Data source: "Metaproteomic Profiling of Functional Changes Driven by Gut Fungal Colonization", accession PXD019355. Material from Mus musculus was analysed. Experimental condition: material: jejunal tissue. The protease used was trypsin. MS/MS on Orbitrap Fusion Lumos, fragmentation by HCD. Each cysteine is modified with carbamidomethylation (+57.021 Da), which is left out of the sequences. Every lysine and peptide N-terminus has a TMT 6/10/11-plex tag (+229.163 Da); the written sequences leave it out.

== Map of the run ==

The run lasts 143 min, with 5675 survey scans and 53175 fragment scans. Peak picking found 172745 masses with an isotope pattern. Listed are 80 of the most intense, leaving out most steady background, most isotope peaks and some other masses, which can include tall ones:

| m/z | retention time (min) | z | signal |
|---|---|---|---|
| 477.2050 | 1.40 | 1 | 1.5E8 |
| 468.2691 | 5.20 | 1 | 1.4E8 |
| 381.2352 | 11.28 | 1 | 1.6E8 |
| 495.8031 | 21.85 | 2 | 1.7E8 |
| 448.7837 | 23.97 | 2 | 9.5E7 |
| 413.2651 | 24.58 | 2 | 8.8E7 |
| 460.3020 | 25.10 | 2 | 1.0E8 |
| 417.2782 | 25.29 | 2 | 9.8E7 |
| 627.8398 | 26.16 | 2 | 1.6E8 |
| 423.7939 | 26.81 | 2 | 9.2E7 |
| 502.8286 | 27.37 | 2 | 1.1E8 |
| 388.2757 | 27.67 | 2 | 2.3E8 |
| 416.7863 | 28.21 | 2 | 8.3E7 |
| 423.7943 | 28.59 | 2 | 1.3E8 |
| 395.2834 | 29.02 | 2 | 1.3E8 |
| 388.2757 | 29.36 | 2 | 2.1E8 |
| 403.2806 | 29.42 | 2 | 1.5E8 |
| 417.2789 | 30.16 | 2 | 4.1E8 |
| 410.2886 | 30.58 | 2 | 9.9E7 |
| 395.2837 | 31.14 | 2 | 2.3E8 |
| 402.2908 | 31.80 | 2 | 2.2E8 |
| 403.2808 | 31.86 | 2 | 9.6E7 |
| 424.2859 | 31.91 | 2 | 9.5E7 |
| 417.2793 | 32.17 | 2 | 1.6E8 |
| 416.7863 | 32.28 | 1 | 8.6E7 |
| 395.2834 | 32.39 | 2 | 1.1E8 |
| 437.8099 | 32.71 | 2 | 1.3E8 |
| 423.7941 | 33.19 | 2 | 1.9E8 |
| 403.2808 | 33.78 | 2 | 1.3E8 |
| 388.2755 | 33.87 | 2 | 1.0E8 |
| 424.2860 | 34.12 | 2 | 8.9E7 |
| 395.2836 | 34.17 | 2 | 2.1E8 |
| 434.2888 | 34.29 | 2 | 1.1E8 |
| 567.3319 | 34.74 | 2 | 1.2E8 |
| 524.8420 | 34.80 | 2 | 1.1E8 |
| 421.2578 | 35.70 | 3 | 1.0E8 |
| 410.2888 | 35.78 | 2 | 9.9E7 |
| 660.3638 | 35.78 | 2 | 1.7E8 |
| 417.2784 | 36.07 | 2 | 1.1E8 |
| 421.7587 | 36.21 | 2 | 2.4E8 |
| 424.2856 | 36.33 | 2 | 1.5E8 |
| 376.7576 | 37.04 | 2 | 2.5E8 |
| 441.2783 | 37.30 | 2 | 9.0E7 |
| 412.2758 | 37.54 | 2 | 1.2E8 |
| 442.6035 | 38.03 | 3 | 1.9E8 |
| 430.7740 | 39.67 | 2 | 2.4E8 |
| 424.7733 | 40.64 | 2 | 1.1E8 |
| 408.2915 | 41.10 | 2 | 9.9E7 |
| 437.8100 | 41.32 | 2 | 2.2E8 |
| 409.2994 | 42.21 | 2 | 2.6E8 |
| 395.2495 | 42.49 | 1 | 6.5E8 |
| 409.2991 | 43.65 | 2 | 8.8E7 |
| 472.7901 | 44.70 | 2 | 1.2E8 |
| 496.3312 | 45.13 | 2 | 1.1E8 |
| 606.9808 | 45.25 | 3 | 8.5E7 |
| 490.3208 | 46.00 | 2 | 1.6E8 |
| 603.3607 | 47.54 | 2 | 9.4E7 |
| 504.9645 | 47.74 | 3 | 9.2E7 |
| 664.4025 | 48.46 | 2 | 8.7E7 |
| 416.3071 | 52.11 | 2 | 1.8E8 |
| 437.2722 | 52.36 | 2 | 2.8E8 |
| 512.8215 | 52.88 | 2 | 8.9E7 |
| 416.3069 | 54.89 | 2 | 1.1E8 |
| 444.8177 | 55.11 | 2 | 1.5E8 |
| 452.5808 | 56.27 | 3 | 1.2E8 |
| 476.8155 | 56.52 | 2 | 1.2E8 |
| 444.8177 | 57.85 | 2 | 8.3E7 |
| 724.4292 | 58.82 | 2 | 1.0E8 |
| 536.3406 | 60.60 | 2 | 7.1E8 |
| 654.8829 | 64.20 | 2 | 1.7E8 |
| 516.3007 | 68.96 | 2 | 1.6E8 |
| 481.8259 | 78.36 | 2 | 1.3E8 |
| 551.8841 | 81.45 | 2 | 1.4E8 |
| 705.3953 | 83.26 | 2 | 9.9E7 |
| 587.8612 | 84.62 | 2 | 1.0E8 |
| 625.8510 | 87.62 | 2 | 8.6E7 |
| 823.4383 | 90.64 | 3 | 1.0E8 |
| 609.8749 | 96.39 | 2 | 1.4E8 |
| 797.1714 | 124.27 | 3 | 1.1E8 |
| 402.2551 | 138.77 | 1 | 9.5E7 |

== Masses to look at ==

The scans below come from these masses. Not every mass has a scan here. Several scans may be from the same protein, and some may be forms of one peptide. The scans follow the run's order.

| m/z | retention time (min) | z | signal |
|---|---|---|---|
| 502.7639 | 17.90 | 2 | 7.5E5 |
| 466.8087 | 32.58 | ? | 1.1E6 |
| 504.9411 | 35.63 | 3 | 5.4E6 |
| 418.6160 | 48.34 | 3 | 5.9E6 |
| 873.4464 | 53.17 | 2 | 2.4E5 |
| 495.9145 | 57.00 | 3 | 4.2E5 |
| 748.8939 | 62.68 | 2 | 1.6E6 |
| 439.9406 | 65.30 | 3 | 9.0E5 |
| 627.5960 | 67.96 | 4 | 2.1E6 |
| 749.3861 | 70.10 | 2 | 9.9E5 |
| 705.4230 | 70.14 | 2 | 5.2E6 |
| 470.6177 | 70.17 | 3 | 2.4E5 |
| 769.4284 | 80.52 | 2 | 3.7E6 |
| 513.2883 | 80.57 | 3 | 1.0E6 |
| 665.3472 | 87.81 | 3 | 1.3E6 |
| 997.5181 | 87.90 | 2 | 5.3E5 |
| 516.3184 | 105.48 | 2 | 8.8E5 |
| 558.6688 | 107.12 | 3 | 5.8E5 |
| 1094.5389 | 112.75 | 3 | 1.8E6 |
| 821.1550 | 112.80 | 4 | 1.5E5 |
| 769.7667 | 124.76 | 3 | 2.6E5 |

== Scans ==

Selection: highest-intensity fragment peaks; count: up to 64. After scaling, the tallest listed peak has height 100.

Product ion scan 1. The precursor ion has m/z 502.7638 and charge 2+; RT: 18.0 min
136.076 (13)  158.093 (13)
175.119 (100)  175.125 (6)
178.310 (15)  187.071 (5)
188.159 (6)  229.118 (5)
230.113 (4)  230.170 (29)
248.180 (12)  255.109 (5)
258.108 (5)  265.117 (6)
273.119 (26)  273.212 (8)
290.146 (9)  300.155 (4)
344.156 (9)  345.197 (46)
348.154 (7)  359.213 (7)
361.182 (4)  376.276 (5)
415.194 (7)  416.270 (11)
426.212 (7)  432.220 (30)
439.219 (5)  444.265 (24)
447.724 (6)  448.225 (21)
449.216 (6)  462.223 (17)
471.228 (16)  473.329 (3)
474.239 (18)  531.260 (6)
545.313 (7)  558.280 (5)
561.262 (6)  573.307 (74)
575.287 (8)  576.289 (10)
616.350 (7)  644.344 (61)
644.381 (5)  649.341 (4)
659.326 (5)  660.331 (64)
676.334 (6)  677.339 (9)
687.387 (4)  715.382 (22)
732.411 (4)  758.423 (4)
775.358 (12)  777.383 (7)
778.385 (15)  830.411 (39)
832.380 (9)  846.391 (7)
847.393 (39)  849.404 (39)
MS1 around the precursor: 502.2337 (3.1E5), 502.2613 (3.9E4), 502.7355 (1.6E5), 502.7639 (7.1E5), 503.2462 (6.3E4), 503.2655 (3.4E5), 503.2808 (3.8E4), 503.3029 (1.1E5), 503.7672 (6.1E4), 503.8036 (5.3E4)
Identified fragments:
* 175.119 = y1
* 290.146 = y2
* 361.182 = y3
* 432.220 = y4
* 561.262 = y5
* 660.331 = y6
* 345.197 = b1
* 444.265 = b2
* 573.307 = b3
* 644.344 = b4
* 715.382 = b5
* 830.411 = b6
* 158.093 = y1-17
* 273.119 = y2-17
* 344.156 = y3-17
* 415.194 = y4-17
* 416.270 = a2
* 545.313 = a3
* 616.350 = a4
* 687.387 = a5
* 187.071 = internal AD
* 229.118 = internal VE
* 258.108 = internal AAD
* 300.155 = internal VEA
* 230.170 = tag ion
Proposed peptide: DVEAADR (99%)

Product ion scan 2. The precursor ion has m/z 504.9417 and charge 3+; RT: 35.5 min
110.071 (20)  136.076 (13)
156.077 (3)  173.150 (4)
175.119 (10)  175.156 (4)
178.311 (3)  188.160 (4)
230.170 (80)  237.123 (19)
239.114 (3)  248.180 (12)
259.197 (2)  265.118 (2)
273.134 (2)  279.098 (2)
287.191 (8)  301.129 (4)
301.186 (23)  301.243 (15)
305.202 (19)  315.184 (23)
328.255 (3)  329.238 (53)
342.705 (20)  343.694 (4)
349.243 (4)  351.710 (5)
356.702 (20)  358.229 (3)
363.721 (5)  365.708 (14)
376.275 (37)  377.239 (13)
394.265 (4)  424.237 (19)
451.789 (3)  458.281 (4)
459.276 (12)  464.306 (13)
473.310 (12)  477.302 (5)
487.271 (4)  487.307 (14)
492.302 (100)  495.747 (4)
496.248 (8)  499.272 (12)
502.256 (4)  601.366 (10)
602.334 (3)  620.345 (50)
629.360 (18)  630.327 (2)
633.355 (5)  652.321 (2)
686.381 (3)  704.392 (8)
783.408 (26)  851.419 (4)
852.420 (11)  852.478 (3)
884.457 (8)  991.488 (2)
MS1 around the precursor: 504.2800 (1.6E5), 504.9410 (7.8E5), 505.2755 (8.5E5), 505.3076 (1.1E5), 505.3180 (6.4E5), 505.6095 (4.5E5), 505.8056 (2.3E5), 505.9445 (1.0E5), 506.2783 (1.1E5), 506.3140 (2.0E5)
Identified fragments:
* 376.275 = y1
* 620.345 = y3
* 783.408 = y4
* 884.457 = y5
* 329.238 = b1
* 492.302 = b2
* 629.360 = b3
* 315.184 = b3^2
* 365.708 = b4^2
* 487.307 = y2-18
* 602.334 = y3-18
* 502.256 = y6-18^2
* 356.702 = b4-18^2
* 495.747 = b6-18^2
* 301.243 = a1
* 464.306 = a2
* 601.366 = a3
* 237.123 = internal TY-28
* 239.114 = internal HT
* 265.118 = internal TY
* 273.134 = internal YH-28
* 279.098 = internal YD
* 301.129 = internal YH
* 110.071 = imm(H)
* 136.076 = imm(Y)
* 230.170 = tag ion
Proposed peptide: VYHTYDEK (99%)

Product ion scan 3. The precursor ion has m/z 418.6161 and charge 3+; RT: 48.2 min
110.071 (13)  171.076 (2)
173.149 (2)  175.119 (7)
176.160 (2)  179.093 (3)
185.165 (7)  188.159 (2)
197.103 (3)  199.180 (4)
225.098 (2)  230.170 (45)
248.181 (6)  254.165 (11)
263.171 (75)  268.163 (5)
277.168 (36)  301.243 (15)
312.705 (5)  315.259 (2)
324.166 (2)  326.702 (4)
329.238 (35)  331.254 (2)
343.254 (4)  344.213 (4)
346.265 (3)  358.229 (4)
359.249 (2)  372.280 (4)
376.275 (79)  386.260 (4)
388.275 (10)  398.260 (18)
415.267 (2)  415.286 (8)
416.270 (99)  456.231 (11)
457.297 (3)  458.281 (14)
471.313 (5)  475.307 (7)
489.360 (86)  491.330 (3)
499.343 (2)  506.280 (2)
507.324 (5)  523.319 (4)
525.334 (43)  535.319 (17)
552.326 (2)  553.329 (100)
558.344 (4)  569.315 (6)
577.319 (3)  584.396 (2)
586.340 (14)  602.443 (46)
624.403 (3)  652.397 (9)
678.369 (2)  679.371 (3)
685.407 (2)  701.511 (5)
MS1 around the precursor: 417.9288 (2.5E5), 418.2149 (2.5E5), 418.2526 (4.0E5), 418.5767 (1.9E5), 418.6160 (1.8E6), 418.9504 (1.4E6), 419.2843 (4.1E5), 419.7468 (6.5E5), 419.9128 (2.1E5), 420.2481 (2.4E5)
Identified fragments:
* 376.275 = y1
* 489.360 = y2
* 602.443 = y3
* 701.511 = y4
* 329.238 = b1
* 416.270 = b2
* 553.329 = b3
* 277.168 = b3^2
* 652.397 = b4
* 326.702 = b4^2
* 359.249 = y1-17
* 398.260 = b2-18
* 535.319 = b3-18
* 268.163 = b3-18^2
* 301.243 = a1
* 388.275 = a2
* 525.334 = a3
* 624.403 = a4
* 197.103 = internal SH-28
* 225.098 = internal SH
* 324.166 = internal SHV
* 110.071 = imm(H)
* 230.170 = tag ion
Proposed peptide: VSHVIIK (99%)

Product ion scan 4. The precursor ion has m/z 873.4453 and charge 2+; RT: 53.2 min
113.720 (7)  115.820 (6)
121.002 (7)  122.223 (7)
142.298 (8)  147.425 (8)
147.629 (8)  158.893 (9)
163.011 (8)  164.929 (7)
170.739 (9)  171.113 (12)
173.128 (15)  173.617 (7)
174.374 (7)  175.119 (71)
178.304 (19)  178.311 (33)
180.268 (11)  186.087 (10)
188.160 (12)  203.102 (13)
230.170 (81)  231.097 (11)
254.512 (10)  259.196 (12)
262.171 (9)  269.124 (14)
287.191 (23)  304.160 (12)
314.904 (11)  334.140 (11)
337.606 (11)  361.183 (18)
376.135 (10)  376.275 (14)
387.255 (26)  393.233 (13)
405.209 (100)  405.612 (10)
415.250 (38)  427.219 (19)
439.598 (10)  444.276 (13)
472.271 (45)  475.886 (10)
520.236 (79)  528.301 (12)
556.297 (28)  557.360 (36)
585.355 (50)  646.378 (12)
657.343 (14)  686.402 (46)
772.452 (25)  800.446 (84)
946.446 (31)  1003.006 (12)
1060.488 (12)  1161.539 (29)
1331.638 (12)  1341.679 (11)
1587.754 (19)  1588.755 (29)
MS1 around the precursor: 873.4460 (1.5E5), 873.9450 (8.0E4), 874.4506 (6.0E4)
Identified fragments:
* 175.119 = y1
* 304.160 = y2
* 405.209 = y3
* 520.236 = y4
* 946.446 = y8
* 1060.488 = y9
* 1161.539 = y10
* 1331.638 = y12
* 287.191 = b1
* 415.250 = b2
* 472.271 = b3
* 585.355 = b4
* 686.402 = b5
* 800.446 = b6
* 1341.679 = b11
* 259.196 = a1
* 387.255 = a2
* 444.276 = a3
* 557.360 = a4
* 772.452 = a6
* 171.113 = internal GL
* 186.087 = internal QG
* 203.102 = internal TE-28
* 231.097 = internal TE
* 427.219 = internal PTLD
* 230.170 = tag ion
Proposed peptide: GQGLTNPTLDDTER (99%)

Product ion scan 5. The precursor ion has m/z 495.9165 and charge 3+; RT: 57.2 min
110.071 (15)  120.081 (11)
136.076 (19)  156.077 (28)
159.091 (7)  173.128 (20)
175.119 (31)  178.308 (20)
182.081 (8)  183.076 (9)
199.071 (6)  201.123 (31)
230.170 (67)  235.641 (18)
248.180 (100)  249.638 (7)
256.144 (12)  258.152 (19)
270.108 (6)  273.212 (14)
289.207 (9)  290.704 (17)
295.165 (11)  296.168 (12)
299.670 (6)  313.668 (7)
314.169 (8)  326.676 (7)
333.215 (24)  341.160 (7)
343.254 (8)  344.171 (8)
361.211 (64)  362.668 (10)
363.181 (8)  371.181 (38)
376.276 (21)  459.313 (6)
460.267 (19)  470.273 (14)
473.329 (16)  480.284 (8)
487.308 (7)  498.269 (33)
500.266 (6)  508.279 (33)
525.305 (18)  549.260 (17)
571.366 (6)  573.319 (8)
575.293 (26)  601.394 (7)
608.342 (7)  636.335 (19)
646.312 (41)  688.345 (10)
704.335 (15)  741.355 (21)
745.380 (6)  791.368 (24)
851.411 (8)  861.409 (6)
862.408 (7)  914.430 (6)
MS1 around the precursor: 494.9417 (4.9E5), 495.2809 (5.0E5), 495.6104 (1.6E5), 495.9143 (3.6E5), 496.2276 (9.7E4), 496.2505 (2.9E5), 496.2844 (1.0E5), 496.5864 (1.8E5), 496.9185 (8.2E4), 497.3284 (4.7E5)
Identified fragments:
* 175.119 = y1
* 363.181 = y3
* 549.260 = y4
* 646.312 = y5
* 745.380 = y6
* 361.211 = b1
* 498.269 = b2
* 249.638 = b2^2
* 313.668 = b3^2
* 741.355 = b4
* 371.181 = b4^2
* 362.668 = b4-17^2
* 333.215 = a1
* 470.273 = a2
* 341.160 = internal PWG
* 110.071 = imm(H)
* 159.091 = imm(W)
* 230.170 = tag ion
Proposed peptide: MHQDVPWGMR (99%)

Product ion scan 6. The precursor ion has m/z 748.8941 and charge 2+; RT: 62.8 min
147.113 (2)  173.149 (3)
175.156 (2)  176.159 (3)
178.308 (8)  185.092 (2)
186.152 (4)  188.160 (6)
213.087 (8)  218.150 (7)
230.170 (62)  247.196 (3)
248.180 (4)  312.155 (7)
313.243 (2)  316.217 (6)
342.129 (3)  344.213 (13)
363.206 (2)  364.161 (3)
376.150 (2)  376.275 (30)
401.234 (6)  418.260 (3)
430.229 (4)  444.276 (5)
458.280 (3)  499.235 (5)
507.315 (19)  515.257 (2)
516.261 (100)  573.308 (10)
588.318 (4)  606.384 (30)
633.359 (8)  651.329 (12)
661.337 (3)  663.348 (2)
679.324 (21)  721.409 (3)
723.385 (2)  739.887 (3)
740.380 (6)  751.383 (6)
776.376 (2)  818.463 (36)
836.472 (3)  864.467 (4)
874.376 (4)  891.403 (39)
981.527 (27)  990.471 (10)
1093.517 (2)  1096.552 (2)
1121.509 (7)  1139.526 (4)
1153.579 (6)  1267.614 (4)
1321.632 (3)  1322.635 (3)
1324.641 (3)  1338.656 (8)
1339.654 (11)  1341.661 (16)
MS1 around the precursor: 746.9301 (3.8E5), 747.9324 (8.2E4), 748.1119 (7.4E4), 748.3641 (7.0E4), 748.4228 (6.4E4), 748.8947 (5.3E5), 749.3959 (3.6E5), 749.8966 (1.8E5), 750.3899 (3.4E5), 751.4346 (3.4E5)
Identified fragments:
* 376.275 = y1
* 507.315 = y2
* 606.384 = y3
* 721.409 = y4
* 818.463 = y5
* 981.527 = y6
* 1096.552 = y7
* 1153.579 = y8
* 344.213 = b1
* 401.234 = b2
* 516.261 = b3
* 679.324 = b4
* 776.376 = b5
* 891.403 = b6
* 990.471 = b7
* 1121.509 = b8
* 499.235 = b3-17
* 874.376 = b6-17
* 316.217 = a1
* 651.329 = a4
* 1093.517 = a8
* 739.887 = p-18^2
* 740.380 = p-17^2
* 185.092 = internal PD-28
* 213.087 = internal PD
* 312.155 = internal PDV
* 376.150 = internal DYP
* 230.170 = tag ion
Proposed peptide: NGDYPDVMK (99%)

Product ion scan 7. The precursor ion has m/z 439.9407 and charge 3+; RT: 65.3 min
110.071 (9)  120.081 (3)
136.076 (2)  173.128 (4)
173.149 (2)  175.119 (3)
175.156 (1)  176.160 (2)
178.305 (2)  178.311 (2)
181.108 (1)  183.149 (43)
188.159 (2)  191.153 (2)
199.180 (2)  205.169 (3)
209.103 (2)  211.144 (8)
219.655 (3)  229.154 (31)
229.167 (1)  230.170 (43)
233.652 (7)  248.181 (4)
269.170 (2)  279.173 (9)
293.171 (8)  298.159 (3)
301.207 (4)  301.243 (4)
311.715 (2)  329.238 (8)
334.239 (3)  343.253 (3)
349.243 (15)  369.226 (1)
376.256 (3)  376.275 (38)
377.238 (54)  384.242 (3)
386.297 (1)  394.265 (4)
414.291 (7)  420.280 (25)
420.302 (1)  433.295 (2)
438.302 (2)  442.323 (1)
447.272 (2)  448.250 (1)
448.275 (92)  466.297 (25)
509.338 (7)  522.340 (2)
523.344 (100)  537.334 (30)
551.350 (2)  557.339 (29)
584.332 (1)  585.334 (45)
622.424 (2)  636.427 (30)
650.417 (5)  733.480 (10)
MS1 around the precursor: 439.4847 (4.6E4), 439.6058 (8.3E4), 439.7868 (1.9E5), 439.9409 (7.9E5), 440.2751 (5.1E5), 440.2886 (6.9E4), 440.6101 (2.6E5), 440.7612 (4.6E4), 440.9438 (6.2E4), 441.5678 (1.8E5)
Identified fragments:
* 376.275 = y1
* 523.344 = y2
* 636.427 = y3
* 733.480 = y4
* 377.238 = b1
* 448.275 = b2
* 585.334 = b3
* 293.171 = b3^2
* 349.243 = a1
* 420.280 = a2
* 557.339 = a3
* 181.108 = internal AH-28
* 183.149 = internal PI-28
* 209.103 = internal AH
* 211.144 = internal PI
* 110.071 = imm(H)
* 120.081 = imm(F)
* 230.170 = tag ion
Proposed peptide: FAHPIFK (99%)

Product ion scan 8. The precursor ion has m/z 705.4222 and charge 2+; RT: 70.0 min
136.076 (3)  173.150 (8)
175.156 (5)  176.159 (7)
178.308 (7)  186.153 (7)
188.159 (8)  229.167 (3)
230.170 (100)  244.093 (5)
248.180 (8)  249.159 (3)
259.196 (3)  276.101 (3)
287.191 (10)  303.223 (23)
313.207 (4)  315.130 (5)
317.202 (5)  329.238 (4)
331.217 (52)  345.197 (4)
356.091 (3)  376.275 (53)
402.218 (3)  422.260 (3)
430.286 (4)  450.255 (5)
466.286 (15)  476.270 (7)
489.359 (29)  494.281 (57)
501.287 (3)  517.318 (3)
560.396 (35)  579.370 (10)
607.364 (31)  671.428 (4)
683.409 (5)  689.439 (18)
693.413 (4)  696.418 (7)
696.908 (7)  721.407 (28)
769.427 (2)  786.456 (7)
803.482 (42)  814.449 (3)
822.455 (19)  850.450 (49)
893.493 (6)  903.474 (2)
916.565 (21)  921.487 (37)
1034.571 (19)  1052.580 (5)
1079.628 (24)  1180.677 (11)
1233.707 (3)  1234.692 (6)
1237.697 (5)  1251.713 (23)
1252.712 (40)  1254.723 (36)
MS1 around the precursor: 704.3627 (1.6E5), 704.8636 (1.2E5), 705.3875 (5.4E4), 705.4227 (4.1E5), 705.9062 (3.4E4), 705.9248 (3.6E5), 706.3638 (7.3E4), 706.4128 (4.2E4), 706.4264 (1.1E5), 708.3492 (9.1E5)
Identified fragments:
* 376.275 = y1
* 489.359 = y2
* 560.396 = y3
* 689.439 = y4
* 803.482 = y5
* 916.565 = y6
* 1079.628 = y7
* 331.217 = b1
* 494.281 = b2
* 607.364 = b3
* 721.407 = b4
* 850.450 = b5
* 921.487 = b6
* 1034.571 = b7
* 671.428 = y4-18
* 786.456 = y5-17
* 476.270 = b2-18
* 903.474 = b6-18
* 303.223 = a1
* 466.286 = a2
* 579.370 = a3
* 693.413 = a4
* 822.455 = a5
* 893.493 = a6
* 696.418 = p-18^2
* 696.908 = p-17^2
* 244.093 = internal NE
* 315.130 = internal NEA
* 136.076 = imm(Y)
* 230.170 = tag ion
Proposed peptide: TYINEALK (99%)

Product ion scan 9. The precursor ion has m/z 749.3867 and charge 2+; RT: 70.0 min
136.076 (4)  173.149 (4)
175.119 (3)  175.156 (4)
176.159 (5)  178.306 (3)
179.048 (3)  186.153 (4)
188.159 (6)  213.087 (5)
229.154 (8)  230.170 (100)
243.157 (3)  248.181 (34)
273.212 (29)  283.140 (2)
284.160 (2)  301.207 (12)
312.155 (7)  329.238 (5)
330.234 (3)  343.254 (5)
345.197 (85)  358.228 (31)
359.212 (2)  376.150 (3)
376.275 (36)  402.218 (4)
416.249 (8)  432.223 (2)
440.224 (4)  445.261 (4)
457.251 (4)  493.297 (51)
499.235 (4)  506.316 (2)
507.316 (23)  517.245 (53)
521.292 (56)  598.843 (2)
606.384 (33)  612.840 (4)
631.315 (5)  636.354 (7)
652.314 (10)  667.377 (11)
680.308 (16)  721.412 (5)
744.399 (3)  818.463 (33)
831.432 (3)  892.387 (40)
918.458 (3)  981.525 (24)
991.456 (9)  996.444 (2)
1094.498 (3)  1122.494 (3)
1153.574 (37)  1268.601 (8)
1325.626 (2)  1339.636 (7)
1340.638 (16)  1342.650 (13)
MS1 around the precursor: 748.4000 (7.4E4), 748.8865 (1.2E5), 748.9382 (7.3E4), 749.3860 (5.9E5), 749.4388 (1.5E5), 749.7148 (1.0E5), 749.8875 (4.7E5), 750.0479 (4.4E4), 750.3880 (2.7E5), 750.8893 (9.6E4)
Relative to scan 6, the neutral mass is about 0.99 Da heavier. Shared peaks include scan 6's y1, y2, y3, y4, y5, y6 and y8. Shifted by that mass: that scan's b1 to 345.197, b2 to 402.218, b3 to 517.245, b4 to 680.308, b6 to 892.387.
Identified fragments:
* 376.275 = y1
* 507.316 = y2
* 606.384 = y3
* 721.412 = y4
* 818.463 = y5
* 981.525 = y6
* 1153.574 = y8
* 345.197 = b1
* 402.218 = b2
* 517.245 = b3
* 680.308 = b4
* 892.387 = b6
* 991.456 = b7
* 1122.494 = b8
* 499.235 = b3-18
* 652.314 = a4
* 1094.498 = a8
* 213.087 = internal PD
* 312.155 = internal PDV
* 376.150 = internal DYP
* 136.076 = imm(Y)
* 230.170 = tag ion
Proposed peptide: N[+0.9840]GDYPDVMK (99%)

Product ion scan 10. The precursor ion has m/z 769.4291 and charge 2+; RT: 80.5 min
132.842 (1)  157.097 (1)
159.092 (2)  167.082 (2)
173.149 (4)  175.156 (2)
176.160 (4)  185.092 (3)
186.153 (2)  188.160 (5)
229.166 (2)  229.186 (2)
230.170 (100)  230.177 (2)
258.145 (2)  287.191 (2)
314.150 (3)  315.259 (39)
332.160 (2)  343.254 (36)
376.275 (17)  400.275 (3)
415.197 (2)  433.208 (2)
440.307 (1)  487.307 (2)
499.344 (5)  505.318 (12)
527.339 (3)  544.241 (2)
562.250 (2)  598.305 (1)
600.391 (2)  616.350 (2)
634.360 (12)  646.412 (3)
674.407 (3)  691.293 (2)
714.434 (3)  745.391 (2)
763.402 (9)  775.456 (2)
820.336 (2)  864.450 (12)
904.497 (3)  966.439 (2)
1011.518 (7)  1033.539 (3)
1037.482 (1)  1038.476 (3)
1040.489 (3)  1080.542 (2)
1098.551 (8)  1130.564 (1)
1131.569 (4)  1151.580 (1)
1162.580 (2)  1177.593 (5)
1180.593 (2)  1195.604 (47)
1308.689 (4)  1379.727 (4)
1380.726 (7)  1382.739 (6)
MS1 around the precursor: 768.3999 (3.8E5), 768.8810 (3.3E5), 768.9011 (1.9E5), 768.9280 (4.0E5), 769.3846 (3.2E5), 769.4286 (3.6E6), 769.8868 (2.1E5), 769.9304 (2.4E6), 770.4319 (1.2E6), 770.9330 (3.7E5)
Identified fragments:
* 376.275 = y1
* 505.318 = y2
* 634.360 = y3
* 763.402 = y4
* 864.450 = y5
* 1011.518 = y6
* 1098.551 = y7
* 1195.604 = y8
* 598.305 = y8^2
* 343.254 = b1
* 440.307 = b2
* 527.339 = b3
* 674.407 = b4
* 775.456 = b5
* 904.497 = b6
* 1033.539 = b7
* 1162.580 = b8
* 487.307 = y2-18
* 616.350 = y3-18
* 745.391 = y4-18
* 1080.542 = y7-18
* 1177.593 = y8-18
* 315.259 = a1
* 499.344 = a3
* 646.412 = a4
* 157.097 = internal PS-28
* 167.082 = internal PS-18
* 185.092 = internal PS
* 314.150 = internal PSF-18
* 332.160 = internal PSF
* 433.208 = internal PSFT
* 562.250 = internal PSFTE
* 691.293 = internal PSFTEE
* 230.170 = tag ion
Proposed peptide: LPSFTEEEK (99%)

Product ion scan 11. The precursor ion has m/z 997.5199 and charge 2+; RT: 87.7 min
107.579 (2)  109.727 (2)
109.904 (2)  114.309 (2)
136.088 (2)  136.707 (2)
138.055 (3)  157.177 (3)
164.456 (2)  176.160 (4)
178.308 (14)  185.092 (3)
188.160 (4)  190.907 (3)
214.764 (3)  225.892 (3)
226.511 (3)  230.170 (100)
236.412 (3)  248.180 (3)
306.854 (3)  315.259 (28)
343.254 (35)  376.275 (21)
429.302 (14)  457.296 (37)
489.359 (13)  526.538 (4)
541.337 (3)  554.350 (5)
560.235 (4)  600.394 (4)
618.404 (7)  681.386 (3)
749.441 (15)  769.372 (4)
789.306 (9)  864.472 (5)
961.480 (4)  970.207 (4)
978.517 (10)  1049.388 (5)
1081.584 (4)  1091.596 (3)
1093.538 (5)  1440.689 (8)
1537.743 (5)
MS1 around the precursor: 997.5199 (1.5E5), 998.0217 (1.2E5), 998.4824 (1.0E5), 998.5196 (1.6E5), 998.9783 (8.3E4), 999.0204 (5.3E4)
Identified fragments:
* 376.275 = y1
* 489.359 = y2
* 618.404 = y3
* 749.441 = y4
* 864.472 = y5
* 978.517 = y6
* 1093.538 = y7
* 1440.689 = y10
* 1537.743 = y11
* 769.372 = y11^2
* 343.254 = b1
* 457.296 = b2
* 554.350 = b3
* 600.394 = y3-18
* 961.480 = y6-17
* 315.259 = a1
* 429.302 = a2
* 185.092 = internal PS
* 560.235 = internal PPSYD
* 230.170 = tag ion
Proposed peptide: LNPPSYDNDMELK (99%)

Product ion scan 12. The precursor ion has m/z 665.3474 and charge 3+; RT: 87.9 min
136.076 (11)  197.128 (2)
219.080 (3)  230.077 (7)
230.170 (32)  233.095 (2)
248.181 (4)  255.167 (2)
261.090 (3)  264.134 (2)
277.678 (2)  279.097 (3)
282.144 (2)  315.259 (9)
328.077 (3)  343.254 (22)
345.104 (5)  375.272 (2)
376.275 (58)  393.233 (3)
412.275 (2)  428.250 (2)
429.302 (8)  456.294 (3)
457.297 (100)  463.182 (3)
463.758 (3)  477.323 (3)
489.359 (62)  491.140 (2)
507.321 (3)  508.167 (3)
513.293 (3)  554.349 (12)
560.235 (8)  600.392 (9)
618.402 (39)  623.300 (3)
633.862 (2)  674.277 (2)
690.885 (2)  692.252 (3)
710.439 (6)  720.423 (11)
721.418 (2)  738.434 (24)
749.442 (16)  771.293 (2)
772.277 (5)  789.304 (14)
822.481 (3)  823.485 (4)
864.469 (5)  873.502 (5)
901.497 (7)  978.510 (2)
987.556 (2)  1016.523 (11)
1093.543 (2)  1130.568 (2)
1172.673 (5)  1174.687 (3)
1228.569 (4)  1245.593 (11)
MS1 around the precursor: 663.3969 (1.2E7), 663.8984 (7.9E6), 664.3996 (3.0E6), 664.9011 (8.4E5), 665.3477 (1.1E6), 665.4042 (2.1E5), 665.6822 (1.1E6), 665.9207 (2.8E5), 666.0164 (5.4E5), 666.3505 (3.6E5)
The same neutral mass as scan 11, at another charge and at about the same time. Recurring here: that scan's b3, y1, y2, y3, y4, y5, y6 and y7.
Identified fragments:
* 376.275 = y1
* 489.359 = y2
* 618.402 = y3
* 749.442 = y4
* 864.469 = y5
* 978.510 = y6
* 1093.543 = y7
* 343.254 = b1
* 457.297 = b2
* 554.349 = b3
* 738.434 = b5
* 901.497 = b6
* 1016.523 = b7
* 1130.568 = b8
* 1245.593 = b9
* 600.392 = y3-18
* 720.423 = b5-18
* 1228.569 = b9-17
* 315.259 = a1
* 429.302 = a2
* 710.439 = a5
* 873.502 = a6
* 230.077 = internal DN
* 233.095 = internal ME-28
* 261.090 = internal ME
* 264.134 = internal PPS-18
* 279.097 = internal YD
* 282.144 = internal PPS
* 345.104 = internal DND
* 463.182 = internal PSYD
* 508.167 = internal YDND
* 560.235 = internal PPSYD
* 674.277 = internal PPSYDN
* 692.252 = internal PSYDND
* 136.076 = imm(Y)
* 230.170 = tag ion
Proposed peptide: LNPPSYDNDMELK (99%)

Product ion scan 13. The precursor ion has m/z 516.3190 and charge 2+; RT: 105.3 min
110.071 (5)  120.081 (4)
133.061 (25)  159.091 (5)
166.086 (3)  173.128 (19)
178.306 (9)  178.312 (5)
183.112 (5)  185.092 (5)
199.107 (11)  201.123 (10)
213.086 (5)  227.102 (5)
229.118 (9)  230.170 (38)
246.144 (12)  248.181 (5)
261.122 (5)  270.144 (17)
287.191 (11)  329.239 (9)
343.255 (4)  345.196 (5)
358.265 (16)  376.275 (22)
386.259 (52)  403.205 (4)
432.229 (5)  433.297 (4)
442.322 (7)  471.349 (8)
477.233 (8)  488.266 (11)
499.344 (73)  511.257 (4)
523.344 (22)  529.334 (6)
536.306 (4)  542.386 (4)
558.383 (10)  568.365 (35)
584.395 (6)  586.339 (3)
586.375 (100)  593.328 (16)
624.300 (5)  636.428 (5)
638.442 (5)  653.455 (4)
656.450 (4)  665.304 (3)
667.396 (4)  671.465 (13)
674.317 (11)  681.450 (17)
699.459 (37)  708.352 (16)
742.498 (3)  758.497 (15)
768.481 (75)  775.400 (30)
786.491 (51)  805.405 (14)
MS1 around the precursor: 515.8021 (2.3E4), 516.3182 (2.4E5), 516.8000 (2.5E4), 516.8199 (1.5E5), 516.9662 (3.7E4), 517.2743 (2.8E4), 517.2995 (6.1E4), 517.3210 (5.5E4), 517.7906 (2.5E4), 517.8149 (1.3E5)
Identified fragments:
* 133.061 = y1
* 246.144 = y2
* 287.191 = b1
* 386.259 = b2
* 499.344 = b3
* 586.375 = b4
* 699.459 = b5
* 786.491 = b6
* 229.118 = y2-17
* 568.365 = b4-18
* 681.450 = b5-18
* 768.481 = b6-18
* 358.265 = a2
* 471.349 = a3
* 558.383 = a4
* 671.465 = a5
* 758.497 = a6
* 173.128 = internal IS-28
* 183.112 = internal IS-18
* 201.123 = internal IS
* 230.170 = tag ion
Proposed peptide: GVISLSLN (99%)

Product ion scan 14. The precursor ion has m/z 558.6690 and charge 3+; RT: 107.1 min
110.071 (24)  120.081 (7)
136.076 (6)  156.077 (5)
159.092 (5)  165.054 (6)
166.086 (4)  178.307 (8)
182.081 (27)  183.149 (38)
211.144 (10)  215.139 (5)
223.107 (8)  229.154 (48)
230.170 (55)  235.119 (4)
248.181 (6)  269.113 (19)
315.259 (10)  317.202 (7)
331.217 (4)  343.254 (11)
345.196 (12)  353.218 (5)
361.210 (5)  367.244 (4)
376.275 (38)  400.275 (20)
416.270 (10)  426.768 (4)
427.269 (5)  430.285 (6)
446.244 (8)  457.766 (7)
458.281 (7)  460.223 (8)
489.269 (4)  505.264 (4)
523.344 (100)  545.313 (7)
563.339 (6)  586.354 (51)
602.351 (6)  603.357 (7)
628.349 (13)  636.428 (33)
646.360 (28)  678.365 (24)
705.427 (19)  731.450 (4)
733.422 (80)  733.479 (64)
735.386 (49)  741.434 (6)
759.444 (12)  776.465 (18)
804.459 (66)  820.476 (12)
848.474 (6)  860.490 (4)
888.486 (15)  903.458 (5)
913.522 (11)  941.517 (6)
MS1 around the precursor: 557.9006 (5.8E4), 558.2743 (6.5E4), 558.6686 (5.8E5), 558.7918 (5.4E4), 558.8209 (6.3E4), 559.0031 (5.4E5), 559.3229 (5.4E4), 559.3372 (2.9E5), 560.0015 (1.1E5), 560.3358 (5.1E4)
Compared with scan 7, the neutral mass is about 356.18 Da heavier. The peaks in common include that scan's y1, y2, y3 and y4. Shifted by that mass: scan 7's b1 to 733.422 (b4 here), b2 to 804.459 (b5 here), b3 to 941.517 (b6 here).
Identified fragments:
* 376.275 = y1
* 523.344 = y2
* 636.428 = y3
* 733.479 = y4
* 367.244 = y4^2
* 343.254 = b1
* 400.275 = b2
* 586.354 = b3
* 733.422 = b4
* 804.459 = b5
* 941.517 = b6
* 315.259 = a1
* 705.427 = a4
* 776.465 = a5
* 913.522 = a6
* 183.149 = internal PI-28
* 211.144 = internal PI
* 235.119 = internal HP
* 110.071 = imm(H)
* 120.081 = imm(F)
* 159.092 = imm(W)
* 230.170 = tag ion
Proposed peptide: LGWFAHPIFK (99%)

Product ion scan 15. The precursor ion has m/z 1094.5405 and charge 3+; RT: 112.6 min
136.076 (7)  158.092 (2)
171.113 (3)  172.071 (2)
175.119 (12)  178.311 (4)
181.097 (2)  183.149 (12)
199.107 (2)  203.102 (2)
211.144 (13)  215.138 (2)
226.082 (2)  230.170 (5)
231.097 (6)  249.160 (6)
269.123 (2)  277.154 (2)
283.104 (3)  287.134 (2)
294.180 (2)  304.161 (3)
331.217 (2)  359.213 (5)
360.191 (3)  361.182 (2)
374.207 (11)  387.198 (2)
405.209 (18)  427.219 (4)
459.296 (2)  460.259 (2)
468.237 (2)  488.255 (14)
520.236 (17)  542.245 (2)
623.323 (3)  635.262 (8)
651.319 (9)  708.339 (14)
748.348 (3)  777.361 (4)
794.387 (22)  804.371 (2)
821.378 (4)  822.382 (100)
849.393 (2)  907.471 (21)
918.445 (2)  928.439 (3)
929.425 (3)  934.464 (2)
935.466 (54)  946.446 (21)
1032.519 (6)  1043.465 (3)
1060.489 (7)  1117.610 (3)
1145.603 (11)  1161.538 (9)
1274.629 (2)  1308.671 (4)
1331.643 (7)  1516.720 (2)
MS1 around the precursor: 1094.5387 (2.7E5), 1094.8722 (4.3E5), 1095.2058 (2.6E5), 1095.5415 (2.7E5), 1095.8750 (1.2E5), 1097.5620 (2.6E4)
Against scan 4, this peptide measures about 1535.72 Da heavier. The peaks in common include that scan's y1, y2, y3, y4, y8, y9, y10 and y12.
Identified fragments:
* 175.119 = y1
* 304.161 = y2
* 405.209 = y3
* 520.236 = y4
* 635.262 = y5
* 748.348 = y6
* 849.393 = y7
* 946.446 = y8
* 1060.489 = y9
* 1161.538 = y10
* 1274.629 = y11
* 1331.643 = y12
* 1516.720 = y14
* 359.213 = b1
* 488.255 = b2
* 651.319 = b3
* 708.339 = b4
* 822.382 = b5
* 935.466 = b6
* 1032.519 = b7
* 1145.603 = b8
* 1308.671 = b9
* 158.092 = y1-17
* 287.134 = y2-17
* 387.198 = y3-18
* 928.439 = y8-18
* 929.425 = y8-17
* 1043.465 = y9-17
* 804.371 = b5-18
* 918.445 = b6-17
* 331.217 = a1
* 460.259 = a2
* 623.323 = a3
* 794.387 = a5
* 907.471 = a6
* 1117.610 = a8
* 171.113 = internal GL
* 172.071 = internal GN
* 181.097 = internal PT-18
* 183.149 = internal IP-28
* 199.107 = internal PT
* 203.102 = internal TE-28
* 211.144 = internal IP
* 215.138 = internal IT
* 231.097 = internal TE
* 249.160 = internal IY-28
* 277.154 = internal IY
* 374.207 = internal PIY
* 427.219 = internal PTLD
* 542.245 = internal PTLDD
* 136.076 = imm(Y)
* 230.170 = tag ion
Proposed peptide: EEYGNIPIYITENGQGLTNPTLDDTER (99%)

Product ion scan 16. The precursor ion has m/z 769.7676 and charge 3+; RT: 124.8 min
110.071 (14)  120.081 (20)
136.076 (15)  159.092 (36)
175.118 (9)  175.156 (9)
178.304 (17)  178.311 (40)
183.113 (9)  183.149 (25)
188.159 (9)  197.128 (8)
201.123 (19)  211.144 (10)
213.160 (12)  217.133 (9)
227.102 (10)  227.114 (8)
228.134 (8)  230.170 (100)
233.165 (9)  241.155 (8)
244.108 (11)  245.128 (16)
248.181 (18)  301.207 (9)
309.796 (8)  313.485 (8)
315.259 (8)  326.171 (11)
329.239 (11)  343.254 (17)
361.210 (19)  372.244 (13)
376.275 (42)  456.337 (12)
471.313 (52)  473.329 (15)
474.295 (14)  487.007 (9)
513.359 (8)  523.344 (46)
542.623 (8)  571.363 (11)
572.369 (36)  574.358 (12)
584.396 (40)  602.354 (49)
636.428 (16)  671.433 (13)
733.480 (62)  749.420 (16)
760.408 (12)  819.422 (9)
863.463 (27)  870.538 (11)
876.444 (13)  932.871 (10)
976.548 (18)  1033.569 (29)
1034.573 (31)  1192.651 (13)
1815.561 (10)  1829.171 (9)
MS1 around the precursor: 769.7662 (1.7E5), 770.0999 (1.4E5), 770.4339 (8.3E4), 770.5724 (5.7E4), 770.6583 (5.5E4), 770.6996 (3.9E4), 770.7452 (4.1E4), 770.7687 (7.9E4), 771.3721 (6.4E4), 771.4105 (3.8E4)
Compared with scan 14, this peptide measures about 633.30 Da heavier. Recurring here: that scan's y1, y2, y3 and y4. Shifted by that mass: scan 14's b1 to 976.548 (b6 here), b2 to 1033.569 (b7 here).
Identified fragments:
* 376.275 = y1
* 523.344 = y2
* 636.428 = y3
* 733.480 = y4
* 870.538 = y5
* 361.210 = b1
* 474.295 = b2
* 602.354 = b3
* 749.420 = b4
* 863.463 = b5
* 976.548 = b6
* 1033.569 = b7
* 574.358 = a3
* 110.071 = imm(H)
* 120.081 = imm(F)
* 159.092 = imm(W)
* 230.170 = tag ion
* 1034.573 = b7 isotope
Proposed peptide: MLQFNLGWFAHPIFK (99%)

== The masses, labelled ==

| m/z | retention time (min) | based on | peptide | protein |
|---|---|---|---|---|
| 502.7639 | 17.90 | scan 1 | DVEAADR | Lct |
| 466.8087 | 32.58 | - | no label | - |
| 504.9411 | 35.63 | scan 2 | VYHTYDEK | Lct |
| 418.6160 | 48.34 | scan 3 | VSHVIIK | Lct |
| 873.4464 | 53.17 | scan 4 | GQGLTNPTLDDTER | Lct |
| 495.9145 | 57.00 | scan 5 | MHQDVPWGMR | Lct |
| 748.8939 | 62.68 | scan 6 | NGDYPDVMK | Lct |
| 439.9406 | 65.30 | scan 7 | FAHPIFK | Lct |
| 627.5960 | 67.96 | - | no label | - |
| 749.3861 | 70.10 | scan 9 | N[+0.9840]GDYPDVMK | Lct |
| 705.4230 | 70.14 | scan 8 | TYINEALK | Lct |
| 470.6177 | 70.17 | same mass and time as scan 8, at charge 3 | TYINEALK | Lct |
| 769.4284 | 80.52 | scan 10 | LPSFTEEEK | Lct |
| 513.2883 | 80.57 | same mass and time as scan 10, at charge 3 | LPSFTEEEK | Lct |
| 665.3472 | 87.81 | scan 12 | LNPPSYDNDMELK | Lct |
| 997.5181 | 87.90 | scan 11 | LNPPSYDNDMELK | Lct |
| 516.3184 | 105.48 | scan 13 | GVISLSLN | Lct |
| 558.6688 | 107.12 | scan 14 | LGWFAHPIFK | Lct |
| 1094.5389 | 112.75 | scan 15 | EEYGNIPIYITENGQGLTNPTLDDTER | Lct |
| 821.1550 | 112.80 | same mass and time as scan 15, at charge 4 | EEYGNIPIYITENGQGLTNPTLDDTER | Lct |
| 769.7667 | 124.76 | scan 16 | MLQFNLGWFAHPIFK | Lct |

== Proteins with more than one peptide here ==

- Scans 1, 2, 3, 4, 5, 6, 7, 8, 9, 10, 11, 12, 13, 14, 15 and 16: 14 peptides of Lactase/phlorizin hydrolase (Lct, F8VPT3). These scans cover residues 1096-1102, 1107-1114, 1121-1128, 1142-1172, 1189-1197, 1224-1236, 1249-1258, 1266-1292 and 1298-1305 of its 1931 residues.